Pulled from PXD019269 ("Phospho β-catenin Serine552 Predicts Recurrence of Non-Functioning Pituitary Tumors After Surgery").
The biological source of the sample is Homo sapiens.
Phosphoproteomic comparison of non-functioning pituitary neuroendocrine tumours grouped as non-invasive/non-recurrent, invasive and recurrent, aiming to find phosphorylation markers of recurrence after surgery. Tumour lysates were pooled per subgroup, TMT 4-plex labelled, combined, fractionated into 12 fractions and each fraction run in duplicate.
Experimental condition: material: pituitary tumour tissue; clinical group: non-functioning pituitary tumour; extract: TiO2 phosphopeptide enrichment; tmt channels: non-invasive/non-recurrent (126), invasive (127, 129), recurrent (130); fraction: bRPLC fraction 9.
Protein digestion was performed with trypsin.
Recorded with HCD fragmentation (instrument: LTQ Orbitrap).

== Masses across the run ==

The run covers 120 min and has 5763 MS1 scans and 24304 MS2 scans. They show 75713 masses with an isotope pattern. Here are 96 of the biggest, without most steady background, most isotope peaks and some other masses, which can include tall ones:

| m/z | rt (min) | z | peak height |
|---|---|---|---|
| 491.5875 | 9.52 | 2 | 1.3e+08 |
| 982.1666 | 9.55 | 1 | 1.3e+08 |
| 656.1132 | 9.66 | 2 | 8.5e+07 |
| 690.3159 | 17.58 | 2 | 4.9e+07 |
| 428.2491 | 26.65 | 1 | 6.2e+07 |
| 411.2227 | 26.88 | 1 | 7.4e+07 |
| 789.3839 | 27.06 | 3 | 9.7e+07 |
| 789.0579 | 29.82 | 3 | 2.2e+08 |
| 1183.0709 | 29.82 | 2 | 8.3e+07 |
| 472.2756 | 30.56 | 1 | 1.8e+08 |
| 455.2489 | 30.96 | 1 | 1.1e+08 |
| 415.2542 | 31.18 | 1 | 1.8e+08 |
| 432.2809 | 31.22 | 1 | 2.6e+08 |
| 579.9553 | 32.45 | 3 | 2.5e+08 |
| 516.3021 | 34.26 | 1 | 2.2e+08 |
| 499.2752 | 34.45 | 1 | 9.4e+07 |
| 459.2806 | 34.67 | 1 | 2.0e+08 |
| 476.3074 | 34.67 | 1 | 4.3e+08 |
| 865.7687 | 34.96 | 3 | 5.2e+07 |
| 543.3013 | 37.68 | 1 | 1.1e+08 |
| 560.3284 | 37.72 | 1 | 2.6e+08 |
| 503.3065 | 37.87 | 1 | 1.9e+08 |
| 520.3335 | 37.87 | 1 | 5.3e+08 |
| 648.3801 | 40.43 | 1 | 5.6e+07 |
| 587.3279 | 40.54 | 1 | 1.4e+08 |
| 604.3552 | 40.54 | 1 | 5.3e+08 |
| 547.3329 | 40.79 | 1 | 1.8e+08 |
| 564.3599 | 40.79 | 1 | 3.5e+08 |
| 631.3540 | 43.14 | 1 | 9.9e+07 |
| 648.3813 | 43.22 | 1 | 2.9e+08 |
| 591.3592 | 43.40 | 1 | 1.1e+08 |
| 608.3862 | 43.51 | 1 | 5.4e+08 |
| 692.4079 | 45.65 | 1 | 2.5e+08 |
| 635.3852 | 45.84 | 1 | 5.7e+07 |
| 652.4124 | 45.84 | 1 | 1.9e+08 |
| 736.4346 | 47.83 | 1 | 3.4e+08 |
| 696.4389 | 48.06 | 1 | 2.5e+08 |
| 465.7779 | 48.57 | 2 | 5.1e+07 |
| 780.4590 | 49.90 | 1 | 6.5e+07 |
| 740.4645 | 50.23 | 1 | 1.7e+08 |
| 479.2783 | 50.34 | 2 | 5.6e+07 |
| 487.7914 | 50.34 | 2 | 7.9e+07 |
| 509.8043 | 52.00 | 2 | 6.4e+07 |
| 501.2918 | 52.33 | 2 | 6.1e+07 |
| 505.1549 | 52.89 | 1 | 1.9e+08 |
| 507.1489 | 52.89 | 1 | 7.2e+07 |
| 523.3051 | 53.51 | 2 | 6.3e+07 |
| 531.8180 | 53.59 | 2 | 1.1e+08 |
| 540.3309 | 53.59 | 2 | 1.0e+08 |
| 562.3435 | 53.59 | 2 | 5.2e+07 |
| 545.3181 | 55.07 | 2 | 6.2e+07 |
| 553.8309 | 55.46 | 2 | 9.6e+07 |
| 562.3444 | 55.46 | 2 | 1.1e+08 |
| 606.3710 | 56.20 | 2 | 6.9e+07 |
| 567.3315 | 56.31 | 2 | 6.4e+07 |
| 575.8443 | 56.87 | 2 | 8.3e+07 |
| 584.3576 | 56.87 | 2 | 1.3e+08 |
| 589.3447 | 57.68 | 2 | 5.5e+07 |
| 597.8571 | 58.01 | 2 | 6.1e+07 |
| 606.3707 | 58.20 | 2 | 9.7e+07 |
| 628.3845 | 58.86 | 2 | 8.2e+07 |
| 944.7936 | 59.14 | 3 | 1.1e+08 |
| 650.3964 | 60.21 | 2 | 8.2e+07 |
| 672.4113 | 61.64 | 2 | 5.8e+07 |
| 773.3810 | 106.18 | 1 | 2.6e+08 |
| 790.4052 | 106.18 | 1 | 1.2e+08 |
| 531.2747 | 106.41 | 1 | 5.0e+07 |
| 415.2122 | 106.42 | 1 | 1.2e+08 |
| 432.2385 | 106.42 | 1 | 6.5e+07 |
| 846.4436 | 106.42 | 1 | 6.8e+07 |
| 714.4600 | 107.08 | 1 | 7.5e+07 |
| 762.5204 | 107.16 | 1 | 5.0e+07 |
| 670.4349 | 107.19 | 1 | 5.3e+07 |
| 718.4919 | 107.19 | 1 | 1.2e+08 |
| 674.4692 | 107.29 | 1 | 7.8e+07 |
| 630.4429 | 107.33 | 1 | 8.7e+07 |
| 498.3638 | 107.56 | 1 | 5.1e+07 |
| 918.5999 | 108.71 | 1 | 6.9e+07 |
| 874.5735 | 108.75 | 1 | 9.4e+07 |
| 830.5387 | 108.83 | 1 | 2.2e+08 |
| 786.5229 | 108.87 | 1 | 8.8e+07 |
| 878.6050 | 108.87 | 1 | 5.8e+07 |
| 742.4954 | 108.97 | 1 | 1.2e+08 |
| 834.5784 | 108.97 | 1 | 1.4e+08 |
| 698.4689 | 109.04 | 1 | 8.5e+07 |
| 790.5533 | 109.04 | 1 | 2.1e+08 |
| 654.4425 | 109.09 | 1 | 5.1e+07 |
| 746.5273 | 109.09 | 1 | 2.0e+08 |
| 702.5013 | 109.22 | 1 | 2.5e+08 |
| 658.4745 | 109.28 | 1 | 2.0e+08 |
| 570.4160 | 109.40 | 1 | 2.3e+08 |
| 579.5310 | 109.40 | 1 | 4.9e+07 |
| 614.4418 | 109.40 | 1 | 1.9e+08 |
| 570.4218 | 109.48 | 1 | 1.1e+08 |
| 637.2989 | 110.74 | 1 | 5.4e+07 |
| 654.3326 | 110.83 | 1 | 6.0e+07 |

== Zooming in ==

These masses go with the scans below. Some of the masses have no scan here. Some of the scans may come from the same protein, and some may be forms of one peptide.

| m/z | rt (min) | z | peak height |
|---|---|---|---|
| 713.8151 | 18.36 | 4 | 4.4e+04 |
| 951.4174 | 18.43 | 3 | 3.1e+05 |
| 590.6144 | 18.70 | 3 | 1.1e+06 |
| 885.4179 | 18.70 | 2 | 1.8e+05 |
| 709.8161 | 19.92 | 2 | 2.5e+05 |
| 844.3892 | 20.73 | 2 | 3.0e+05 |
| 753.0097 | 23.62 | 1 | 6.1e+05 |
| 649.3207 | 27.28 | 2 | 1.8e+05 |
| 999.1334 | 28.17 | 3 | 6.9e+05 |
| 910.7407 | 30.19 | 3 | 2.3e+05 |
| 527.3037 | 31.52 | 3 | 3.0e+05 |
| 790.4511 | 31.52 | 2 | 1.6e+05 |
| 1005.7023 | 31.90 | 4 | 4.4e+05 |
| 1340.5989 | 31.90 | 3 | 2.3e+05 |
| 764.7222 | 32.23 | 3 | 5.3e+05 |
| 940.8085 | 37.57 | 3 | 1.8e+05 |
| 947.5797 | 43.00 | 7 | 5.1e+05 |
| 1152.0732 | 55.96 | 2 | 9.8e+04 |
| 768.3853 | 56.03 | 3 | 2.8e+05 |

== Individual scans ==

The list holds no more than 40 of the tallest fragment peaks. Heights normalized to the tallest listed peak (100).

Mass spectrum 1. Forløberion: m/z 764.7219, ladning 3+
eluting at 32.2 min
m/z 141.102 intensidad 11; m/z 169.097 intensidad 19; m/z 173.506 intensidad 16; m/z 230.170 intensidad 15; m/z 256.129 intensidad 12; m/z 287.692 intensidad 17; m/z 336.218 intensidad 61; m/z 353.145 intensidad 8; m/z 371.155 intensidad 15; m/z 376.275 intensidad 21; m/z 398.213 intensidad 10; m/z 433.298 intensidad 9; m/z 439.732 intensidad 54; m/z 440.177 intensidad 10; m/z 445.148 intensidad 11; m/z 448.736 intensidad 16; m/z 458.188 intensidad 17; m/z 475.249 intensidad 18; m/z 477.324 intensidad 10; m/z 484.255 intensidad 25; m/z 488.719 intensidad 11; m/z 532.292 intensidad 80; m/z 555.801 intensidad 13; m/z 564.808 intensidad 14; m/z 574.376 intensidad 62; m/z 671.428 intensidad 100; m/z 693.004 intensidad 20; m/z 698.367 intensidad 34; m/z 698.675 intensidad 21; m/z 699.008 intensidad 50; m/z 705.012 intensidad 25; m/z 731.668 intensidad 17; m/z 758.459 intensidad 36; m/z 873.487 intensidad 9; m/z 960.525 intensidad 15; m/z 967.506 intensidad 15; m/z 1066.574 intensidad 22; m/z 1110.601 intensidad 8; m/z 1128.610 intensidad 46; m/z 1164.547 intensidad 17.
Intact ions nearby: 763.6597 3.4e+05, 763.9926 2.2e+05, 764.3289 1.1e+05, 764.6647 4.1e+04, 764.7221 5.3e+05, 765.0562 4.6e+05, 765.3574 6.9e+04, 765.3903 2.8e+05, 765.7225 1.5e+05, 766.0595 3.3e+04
Peptide: (tmt)-SSQPS(ph)PTAVPASDSPPTK(tmt) [confident]
Fragment ions:
internal-PA-CO: 141.102
internal-PA: 169.097
intact tag: 230.170
internal-PAS: 256.129
y3++: 287.692
y4++: 336.218
internal-PASD: 371.155
y1: 376.275
internal-PASDS: 458.188
y2: 477.324
b3: 532.292
y9-H2O++: 555.801
y9++: 564.808
y3: 574.376
y4: 671.428
b5-H3PO4: 698.367
y5: 758.459
y6: 873.487
y7: 960.525
b8-H3PO4: 967.506
b9-H3PO4: 1066.574
y9-H2O: 1110.601
y9: 1128.610
b9: 1164.547

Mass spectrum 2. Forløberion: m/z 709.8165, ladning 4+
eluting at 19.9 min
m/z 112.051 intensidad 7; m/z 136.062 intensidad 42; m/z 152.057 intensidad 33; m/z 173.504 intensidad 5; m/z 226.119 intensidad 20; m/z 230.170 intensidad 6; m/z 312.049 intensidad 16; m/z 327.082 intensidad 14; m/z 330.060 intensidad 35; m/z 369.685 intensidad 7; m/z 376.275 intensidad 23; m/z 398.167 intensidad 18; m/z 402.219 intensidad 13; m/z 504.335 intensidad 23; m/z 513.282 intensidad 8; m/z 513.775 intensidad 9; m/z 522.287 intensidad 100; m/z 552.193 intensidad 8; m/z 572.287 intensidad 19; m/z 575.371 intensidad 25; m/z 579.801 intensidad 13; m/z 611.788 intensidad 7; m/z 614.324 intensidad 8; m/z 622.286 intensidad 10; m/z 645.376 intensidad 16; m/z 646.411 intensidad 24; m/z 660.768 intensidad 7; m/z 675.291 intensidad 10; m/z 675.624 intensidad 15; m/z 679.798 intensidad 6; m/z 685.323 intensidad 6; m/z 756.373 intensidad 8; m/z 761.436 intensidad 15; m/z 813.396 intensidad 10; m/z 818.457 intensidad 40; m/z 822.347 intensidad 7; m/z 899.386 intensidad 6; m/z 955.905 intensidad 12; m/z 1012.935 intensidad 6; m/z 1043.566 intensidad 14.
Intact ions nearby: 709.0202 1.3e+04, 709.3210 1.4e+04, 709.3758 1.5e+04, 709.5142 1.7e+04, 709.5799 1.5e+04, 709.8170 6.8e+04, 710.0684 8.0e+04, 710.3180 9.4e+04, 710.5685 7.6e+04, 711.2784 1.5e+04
Peptide: (tmt)-GDP(ox)GPSGP(ox)P(ox)GPP(ox)GDDGERGDDGEVGPR [doubtful]
Fragment ions:
intact tag: 230.170
b2: 402.219
b4: 572.287
y6: 614.324
y12++: 622.286
y20+++: 675.291
y20+++ isotope: 675.624
y13++: 679.798
b6: 756.373
b7: 813.396
y16++: 822.347
y18++: 899.386
y19++: 955.905

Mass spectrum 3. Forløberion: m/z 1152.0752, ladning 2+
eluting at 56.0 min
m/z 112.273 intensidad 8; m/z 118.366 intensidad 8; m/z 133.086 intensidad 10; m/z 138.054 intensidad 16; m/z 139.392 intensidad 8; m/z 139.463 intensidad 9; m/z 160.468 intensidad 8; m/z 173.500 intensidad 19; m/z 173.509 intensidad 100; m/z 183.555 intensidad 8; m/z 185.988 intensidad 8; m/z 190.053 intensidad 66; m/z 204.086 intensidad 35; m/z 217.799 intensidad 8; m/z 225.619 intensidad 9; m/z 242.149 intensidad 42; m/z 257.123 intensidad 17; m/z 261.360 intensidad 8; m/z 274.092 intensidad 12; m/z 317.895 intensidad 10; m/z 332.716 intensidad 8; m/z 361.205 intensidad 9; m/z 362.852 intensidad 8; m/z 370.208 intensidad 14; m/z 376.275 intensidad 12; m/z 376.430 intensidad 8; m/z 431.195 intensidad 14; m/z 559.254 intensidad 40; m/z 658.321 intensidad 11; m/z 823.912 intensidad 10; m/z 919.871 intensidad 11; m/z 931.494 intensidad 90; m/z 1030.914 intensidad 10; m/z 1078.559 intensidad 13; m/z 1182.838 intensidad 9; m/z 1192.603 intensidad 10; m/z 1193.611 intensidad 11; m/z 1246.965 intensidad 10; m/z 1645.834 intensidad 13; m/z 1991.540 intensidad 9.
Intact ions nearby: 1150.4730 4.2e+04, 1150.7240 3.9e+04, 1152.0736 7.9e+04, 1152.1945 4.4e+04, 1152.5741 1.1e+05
Peptide: (ac)-M(ox)LQQVPENINFPAEEEK(tmt) [confident]
Fragment ions:
b1: 190.053
internal-LQQ: 370.208
y1: 376.275
b3: 431.195
b4: 559.254
b5: 658.321
y6: 931.494
y7: 1078.559
y8: 1192.603
y8 isotope: 1193.611
y12: 1645.834

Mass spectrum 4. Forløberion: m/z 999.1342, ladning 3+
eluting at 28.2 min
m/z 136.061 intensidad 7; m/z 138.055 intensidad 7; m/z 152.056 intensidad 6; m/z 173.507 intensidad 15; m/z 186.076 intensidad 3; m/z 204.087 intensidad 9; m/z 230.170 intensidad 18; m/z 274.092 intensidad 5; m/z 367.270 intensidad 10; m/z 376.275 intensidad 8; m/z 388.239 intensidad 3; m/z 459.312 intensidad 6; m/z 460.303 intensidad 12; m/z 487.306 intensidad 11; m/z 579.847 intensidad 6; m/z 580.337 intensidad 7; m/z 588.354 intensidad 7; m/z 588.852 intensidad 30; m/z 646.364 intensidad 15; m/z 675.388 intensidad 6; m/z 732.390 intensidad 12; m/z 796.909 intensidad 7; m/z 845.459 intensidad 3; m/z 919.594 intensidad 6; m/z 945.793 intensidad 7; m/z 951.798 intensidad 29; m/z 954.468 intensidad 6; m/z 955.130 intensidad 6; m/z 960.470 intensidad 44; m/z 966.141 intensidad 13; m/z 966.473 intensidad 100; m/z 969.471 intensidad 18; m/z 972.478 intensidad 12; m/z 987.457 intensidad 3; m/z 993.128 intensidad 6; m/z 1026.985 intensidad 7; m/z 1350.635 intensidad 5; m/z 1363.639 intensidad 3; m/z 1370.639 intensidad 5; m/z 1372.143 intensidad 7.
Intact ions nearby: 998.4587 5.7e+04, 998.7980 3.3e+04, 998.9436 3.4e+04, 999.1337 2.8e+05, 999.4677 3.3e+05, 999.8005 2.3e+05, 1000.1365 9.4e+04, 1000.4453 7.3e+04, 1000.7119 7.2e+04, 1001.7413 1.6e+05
Peptide: (tmt)-TGVTSTS(ph)DSEEEGDDQEGEK(tmt)K(tmt) [leaning] / (tmt)-TGVTST(ph)SDSEEEGDDQEGEK(tmt)K(tmt) [doubtful]
The doubt is over which residue is modified.
Fragment ions under the best match:
intact tag: 230.170
y2++: 367.270
y1: 376.275
b2: 388.239
a3: 459.312
y4++: 460.303
b3: 487.306
y6-H2O++: 579.847
y6-NH3++: 580.337
b4: 588.354
y6++: 588.852
y7++: 646.364
b5: 675.388
y9++: 732.390
y10++: 796.909
b7-H3PO4: 845.459
y4: 919.594
p-H3PO4+++: 966.473
y13++: 969.471
p-H2O+++: 993.128
y14++: 1026.985

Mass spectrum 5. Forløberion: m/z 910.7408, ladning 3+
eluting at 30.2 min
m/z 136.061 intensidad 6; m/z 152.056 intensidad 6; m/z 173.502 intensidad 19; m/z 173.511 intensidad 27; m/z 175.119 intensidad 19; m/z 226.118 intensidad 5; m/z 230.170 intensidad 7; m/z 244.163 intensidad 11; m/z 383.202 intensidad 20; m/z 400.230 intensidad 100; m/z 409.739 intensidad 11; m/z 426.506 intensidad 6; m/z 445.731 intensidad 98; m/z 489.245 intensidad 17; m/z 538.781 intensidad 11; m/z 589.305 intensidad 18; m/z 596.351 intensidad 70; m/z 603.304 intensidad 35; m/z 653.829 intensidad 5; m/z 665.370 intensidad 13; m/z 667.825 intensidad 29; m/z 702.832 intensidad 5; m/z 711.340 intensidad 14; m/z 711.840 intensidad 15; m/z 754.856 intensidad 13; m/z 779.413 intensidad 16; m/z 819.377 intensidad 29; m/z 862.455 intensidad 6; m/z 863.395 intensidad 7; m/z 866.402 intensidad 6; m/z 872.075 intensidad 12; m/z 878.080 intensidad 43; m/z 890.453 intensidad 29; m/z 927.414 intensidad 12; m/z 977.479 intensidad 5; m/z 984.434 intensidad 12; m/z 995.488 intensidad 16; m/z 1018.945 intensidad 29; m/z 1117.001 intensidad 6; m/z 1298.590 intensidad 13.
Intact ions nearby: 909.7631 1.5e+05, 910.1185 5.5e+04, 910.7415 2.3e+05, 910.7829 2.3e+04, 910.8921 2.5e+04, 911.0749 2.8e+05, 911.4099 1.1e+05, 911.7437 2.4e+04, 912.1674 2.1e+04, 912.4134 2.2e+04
Peptide: (tmt)-REPYDSVEESSESENS(ph)PVPQR [confident]
Fragment ions:
y1: 175.119
internal-PQ: 226.118
intact tag: 230.170
y3-NH3: 383.202
y3: 400.230
b5++: 445.731
b6++: 489.245
b7++: 538.781
y5: 596.351
b8++: 603.304
y6-H3PO4: 665.370
b9++: 667.825
b10-NH3++: 702.832
b10++: 711.340
b10++ isotope: 711.840
b11++: 754.856
y7-H3PO4: 779.413
b12++: 819.377
a5: 862.455
p-H3PO4+++: 878.080
b5: 890.453
b14++: 927.414
b6: 977.479
b15++: 984.434
y9-H3PO4: 995.488
b16-H3PO4++: 1018.945
b18-H3PO4++: 1117.001
y12-H3PO4: 1298.590

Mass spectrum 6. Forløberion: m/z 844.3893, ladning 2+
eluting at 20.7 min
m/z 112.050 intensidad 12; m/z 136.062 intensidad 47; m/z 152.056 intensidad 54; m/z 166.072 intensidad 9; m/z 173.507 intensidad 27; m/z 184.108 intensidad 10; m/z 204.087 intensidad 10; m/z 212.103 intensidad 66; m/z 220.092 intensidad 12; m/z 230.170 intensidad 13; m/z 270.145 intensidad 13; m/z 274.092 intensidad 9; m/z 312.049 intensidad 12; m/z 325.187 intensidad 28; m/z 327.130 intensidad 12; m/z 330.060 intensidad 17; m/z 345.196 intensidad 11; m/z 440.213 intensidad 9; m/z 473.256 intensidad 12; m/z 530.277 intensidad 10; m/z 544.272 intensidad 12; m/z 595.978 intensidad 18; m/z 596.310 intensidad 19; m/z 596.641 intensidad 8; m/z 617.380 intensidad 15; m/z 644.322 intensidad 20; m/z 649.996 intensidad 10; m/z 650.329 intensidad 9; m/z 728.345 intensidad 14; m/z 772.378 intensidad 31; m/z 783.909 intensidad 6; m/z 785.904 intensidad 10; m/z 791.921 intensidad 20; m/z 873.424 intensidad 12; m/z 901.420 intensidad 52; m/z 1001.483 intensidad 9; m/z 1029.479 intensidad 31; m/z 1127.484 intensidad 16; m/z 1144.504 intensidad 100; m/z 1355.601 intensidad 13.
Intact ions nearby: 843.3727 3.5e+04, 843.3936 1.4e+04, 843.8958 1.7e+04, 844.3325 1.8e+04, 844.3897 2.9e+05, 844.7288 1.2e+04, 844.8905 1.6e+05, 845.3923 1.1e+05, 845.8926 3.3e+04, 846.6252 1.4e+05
Peptide: (tmt)-DQGNQEQDPNISN [confident]
Fragment ions:
y2: 220.092
intact tag: 230.170
internal-PNI: 325.187
internal-DPN: 327.130
b1: 345.196
internal-DPNI: 440.213
b2: 473.256
b3: 530.277
y5: 544.272
b4: 644.322
b5: 772.378
a6: 873.424
b6: 901.420
a7: 1001.483
b7: 1029.479
b8-NH3: 1127.484
b8: 1144.504
b10: 1355.601

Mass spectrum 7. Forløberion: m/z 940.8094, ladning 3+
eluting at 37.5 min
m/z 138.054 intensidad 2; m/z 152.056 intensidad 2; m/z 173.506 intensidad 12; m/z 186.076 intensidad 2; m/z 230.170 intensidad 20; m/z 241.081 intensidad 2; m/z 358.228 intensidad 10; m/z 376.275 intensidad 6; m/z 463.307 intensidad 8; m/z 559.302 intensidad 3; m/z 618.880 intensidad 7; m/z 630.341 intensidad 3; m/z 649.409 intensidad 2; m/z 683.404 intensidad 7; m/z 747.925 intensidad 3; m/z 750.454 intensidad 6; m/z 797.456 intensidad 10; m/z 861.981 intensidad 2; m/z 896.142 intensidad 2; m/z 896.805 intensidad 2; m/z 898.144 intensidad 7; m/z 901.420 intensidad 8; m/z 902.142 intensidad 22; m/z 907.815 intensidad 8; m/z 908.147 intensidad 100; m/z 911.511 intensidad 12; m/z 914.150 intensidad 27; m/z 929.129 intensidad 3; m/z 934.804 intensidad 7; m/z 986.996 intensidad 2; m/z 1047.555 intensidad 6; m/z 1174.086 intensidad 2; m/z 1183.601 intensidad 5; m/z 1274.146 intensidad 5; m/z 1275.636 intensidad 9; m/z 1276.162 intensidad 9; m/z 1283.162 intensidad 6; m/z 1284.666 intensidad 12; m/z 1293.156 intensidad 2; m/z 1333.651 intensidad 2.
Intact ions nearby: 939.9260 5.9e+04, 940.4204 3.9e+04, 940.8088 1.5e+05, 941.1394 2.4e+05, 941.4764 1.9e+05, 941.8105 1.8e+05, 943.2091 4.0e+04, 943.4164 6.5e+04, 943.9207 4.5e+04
Peptide: (tmt)-QSNAS(ph)SDVEVEEK(tmt)ETSVSK(tmt) [tentative] / (tmt)-QSNASS(ph)DVEVEEK(tmt)ETSVSK(tmt) [tentative]
The doubt is over which residue is modified.
Fragment ions under the best match:
intact tag: 230.170
b1: 358.228
y1: 376.275
y2: 463.307
b3: 559.302
y7++: 618.880
b4: 630.341
y4: 649.409
y8++: 683.404
y9++: 747.925
y5: 750.454
y10++: 797.456
y11++: 861.981
b7-H3PO4: 901.420
p-H3PO4+++: 908.147
y12++: 911.511
p-H2O+++: 934.804
b14-H3PO4++: 986.996
b18-H3PO4++: 1174.086

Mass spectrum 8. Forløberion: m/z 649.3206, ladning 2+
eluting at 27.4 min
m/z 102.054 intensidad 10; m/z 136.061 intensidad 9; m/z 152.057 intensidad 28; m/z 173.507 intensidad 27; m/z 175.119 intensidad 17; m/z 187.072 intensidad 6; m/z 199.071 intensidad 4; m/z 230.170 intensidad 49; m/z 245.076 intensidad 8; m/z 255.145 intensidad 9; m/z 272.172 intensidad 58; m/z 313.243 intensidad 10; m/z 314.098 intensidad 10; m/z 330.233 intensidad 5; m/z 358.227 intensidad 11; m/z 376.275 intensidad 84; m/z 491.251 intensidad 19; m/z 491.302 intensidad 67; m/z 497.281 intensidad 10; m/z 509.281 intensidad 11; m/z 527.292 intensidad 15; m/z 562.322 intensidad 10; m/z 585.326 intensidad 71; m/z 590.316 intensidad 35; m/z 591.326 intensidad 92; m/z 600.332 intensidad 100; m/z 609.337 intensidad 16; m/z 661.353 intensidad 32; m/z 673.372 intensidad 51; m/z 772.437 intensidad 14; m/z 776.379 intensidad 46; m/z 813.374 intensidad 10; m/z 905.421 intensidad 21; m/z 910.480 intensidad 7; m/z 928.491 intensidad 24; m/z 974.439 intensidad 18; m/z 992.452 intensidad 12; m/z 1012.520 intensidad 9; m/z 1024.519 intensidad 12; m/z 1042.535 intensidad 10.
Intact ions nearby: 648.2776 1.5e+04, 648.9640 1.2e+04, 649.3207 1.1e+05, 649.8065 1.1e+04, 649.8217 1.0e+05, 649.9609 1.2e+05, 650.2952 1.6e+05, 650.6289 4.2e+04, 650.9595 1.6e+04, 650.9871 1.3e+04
Peptide: (tmt)-QLSDVSS(ph)PR [fairly confident]
Fragment ions:
y1: 175.119
intact tag: 230.170
y2-NH3: 255.145
y2: 272.172
a1: 330.233
b1: 358.227
y5-H3PO4: 527.292
p-H3PO4++: 600.332
b4: 673.372
b5: 772.437
b7-H3PO4: 928.491

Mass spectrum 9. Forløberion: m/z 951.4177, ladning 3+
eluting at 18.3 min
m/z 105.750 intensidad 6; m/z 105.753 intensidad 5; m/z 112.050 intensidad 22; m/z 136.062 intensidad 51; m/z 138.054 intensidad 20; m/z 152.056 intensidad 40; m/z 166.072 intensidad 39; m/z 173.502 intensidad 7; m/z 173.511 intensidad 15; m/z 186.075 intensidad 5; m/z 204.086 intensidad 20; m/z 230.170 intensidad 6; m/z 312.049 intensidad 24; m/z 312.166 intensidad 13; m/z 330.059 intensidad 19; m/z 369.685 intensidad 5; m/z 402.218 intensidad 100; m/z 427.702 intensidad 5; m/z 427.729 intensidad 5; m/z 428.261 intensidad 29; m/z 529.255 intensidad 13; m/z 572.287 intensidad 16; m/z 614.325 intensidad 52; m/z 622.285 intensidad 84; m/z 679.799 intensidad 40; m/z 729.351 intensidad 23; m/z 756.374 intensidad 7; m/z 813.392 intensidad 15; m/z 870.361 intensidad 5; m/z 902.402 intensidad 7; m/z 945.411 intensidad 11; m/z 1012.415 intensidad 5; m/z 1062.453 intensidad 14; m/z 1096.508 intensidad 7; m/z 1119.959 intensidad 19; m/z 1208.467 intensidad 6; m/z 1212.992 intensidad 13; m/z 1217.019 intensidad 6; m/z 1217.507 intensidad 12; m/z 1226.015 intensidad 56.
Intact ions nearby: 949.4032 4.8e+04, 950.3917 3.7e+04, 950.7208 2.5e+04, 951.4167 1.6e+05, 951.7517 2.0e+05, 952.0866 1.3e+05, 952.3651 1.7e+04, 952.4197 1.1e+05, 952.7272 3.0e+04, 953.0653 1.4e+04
Peptide: (tmt)-GDPGPS(ph)GPPGPPGDDGERGDDGEVGPR [fairly confident]
Fragment ions:
intact tag: 230.170
y3-NH3: 312.166
b2: 402.218
y4: 428.261
y10++: 529.255
y6: 614.325
y12++: 622.285
y13++: 679.799
y7: 729.351
p-H2O+++: 945.411
b20++: 1062.453
b21++: 1119.959
b23++: 1212.992
y25-H2O++: 1217.019
y25-NH3++: 1217.507
y25++: 1226.015

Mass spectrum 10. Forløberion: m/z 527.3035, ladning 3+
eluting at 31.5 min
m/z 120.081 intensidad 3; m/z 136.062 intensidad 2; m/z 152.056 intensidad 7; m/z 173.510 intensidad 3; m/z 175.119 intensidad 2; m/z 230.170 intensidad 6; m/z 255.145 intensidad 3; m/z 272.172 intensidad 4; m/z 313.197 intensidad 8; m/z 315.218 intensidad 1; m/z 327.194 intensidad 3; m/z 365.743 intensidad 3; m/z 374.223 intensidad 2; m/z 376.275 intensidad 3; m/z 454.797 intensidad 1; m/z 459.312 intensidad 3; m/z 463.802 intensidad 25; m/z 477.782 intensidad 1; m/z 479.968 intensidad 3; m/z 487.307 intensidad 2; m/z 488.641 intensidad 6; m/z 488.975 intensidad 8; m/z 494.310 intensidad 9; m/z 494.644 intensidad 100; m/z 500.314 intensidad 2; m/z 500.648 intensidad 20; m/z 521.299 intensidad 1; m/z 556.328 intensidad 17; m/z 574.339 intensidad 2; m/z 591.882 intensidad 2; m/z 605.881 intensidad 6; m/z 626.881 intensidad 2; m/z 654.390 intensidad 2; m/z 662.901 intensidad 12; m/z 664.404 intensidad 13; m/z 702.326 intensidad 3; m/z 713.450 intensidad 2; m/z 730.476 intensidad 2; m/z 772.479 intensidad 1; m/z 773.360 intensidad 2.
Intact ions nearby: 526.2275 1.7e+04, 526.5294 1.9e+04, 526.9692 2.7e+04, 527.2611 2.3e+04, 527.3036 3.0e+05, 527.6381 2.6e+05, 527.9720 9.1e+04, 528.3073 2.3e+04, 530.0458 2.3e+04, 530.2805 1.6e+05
Peptide: (tmt)-GSLS(ph)PVTK(tmt)PR [confident]
Fragment ions:
y1: 175.119
intact tag: 230.170
y2-NH3: 255.145
y2: 272.172
y3++: 315.218
y4++: 365.743
b2: 374.223
y6-H2O++: 454.797
a3: 459.312
y6++: 463.802
b3: 487.307
p-H3PO4+++: 494.644
p-H2O+++: 521.299
b4-H3PO4: 556.328
b8-H3PO4++: 605.881
y4-NH3: 713.450
y4: 730.476

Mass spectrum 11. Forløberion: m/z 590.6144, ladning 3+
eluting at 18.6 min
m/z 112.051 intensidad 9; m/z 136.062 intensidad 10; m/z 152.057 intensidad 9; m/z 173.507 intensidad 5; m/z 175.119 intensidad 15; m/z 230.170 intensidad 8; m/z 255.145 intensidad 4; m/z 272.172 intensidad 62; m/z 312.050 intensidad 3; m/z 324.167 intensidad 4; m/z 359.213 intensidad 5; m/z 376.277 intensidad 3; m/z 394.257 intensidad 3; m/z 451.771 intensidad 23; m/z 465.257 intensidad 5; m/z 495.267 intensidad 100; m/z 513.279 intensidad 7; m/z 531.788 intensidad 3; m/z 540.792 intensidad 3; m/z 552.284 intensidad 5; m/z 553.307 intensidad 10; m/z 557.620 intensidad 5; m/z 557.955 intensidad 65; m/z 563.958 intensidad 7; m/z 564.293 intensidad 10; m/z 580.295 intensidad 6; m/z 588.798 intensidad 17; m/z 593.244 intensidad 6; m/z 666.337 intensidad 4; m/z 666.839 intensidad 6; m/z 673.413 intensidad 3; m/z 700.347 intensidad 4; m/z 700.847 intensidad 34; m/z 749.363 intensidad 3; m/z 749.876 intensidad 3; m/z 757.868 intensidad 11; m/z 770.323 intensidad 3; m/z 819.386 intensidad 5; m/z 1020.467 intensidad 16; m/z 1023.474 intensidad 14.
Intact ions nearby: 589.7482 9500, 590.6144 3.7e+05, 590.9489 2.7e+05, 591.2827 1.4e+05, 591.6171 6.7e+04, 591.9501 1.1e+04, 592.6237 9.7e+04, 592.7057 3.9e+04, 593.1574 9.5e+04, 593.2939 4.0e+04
Peptide: (tmt)-EAK(tmt)DC(cam)DPGS(ph)PR [confident]
Fragment ions:
y1: 175.119
intact tag: 230.170
y2-NH3: 255.145
y2: 272.172
b1: 359.213
b3++: 394.257
b4++: 451.771
y5-H3PO4: 495.267
b5++: 531.788
p-H3PO4+++: 557.955
b6-H2O++: 580.295
y5: 593.244
b8++: 666.337
b8++ isotope: 666.839
b9-H3PO4++: 700.847
y7-H3PO4: 770.323

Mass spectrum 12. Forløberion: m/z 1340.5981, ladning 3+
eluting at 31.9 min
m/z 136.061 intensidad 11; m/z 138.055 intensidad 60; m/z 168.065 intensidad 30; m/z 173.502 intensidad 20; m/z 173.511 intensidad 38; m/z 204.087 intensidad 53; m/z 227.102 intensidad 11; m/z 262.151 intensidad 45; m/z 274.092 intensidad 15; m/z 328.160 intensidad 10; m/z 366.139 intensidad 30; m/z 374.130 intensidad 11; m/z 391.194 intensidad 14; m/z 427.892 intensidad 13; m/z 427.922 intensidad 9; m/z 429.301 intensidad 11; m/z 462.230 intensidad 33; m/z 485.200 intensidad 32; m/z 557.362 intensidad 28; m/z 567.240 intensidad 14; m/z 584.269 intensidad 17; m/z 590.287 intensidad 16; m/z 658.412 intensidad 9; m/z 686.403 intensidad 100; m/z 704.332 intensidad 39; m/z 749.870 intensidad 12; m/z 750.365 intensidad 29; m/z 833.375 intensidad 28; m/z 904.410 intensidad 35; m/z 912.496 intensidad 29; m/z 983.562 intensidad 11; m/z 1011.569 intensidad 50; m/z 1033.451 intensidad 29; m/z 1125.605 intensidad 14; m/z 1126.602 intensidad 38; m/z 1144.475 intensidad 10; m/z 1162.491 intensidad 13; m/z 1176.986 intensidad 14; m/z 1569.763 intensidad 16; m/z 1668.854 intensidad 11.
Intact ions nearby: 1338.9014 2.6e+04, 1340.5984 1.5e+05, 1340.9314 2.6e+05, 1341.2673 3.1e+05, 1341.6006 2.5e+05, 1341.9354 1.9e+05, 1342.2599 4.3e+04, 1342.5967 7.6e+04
Peptide: AK(tmt)QEPEVNGGSGDAVPSGNEVSENM(ox)EEEAENQAESR [fairly confident] / AK(tmt)QEPEVNGGSGDAVP(ox)SGNEVSENMEEEAENQAESR [doubtful]
The doubt is over which residue is modified.
Fragment ions under the best match:
internal-EP: 227.102
y2: 262.151
internal-VNGG: 328.160
y3: 391.194
b2: 429.301
y4: 462.230
internal-PSGNE: 485.200
b3: 557.362
internal-PSGNEV: 584.269
y5: 590.287
a4: 658.412
b4: 686.403
y6: 704.332
b13++: 749.870
y7: 833.375
y8: 904.410
b6: 912.496
b7: 1011.569
y9: 1033.451
b8: 1125.605
y10-H2O: 1144.475
y10: 1162.491
b14: 1569.763
b15: 1668.854

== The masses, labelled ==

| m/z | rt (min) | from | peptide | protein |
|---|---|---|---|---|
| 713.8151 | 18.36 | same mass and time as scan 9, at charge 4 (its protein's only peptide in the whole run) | (tmt)-GDPGPS(ph)GPPGPPGDDGERGDDGEVGPR | COL5A1 (rests on one peptide) |
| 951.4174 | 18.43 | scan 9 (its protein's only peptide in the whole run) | (tmt)-GDPGPS(ph)GPPGPPGDDGERGDDGEVGPR | COL5A1 (rests on one peptide) |
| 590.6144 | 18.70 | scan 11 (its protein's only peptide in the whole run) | (tmt)-EAK(tmt)DC(cam)DPGS(ph)PR | HDLBP (rests on one peptide) |
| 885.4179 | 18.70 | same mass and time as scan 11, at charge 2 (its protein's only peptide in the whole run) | (tmt)-EAK(tmt)DC(cam)DPGS(ph)PR | HDLBP (rests on one peptide) |
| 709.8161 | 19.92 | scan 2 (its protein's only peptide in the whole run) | (tmt)-GDP(ox)GPSGP(ox)P(ox)GPP(ox)GDDGERGDDGEVGPR (only a guess) | COL5A1, if the peptide is right (rests on one peptide) |
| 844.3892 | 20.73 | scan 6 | (tmt)-DQGNQEQDPNISN | SPARCL1 |
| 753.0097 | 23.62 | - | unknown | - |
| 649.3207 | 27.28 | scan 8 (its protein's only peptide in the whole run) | (tmt)-QLSDVSS(ph)PR | RAI14 (rests on one peptide) |
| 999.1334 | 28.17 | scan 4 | (tmt)-TGVTSTS(ph)DSEEEGDDQEGEK(tmt)K(tmt) (site uncertain) | PSIP1 |
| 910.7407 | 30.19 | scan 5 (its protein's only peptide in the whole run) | (tmt)-REPYDSVEESSESENS(ph)PVPQR | PCLO (rests on one peptide) |
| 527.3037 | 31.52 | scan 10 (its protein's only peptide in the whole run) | (tmt)-GSLS(ph)PVTK(tmt)PR | GRIP1 (rests on one peptide) |
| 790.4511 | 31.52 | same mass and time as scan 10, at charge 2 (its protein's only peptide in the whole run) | (tmt)-GSLS(ph)PVTK(tmt)PR | GRIP1 (rests on one peptide) |
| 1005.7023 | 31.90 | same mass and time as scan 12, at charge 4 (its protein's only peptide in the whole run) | AK(tmt)QEPEVNGGSGDAVPSGNEVSENM(ox)EEEAENQAESR (site uncertain) | NASP (rests on one peptide) |
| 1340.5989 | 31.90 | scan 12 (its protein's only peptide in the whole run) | AK(tmt)QEPEVNGGSGDAVPSGNEVSENM(ox)EEEAENQAESR (site uncertain) | NASP (rests on one peptide) |
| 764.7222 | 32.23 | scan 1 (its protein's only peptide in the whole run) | (tmt)-SSQPS(ph)PTAVPASDSPPTK(tmt) | MAP7D1 (rests on one peptide) |
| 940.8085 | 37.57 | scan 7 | (tmt)-QSNAS(ph)SDVEVEEK(tmt)ETSVSK(tmt) (site uncertain) | PSIP1 |
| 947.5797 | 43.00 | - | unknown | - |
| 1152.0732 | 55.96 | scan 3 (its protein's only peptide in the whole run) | (ac)-M(ox)LQQVPENINFPAEEEK(tmt) | IARS1 (rests on one peptide) |
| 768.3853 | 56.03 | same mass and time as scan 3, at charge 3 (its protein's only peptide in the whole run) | (ac)-M(ox)LQQVPENINFPAEEEK(tmt) | IARS1 (rests on one peptide) |

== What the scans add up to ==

- Scans 4 and 7: 2 peptides of PC4 and SFRS1-interacting protein (PSIP1, O75475). These scans cover residues 101-119 and 267-287 of its 530 residues.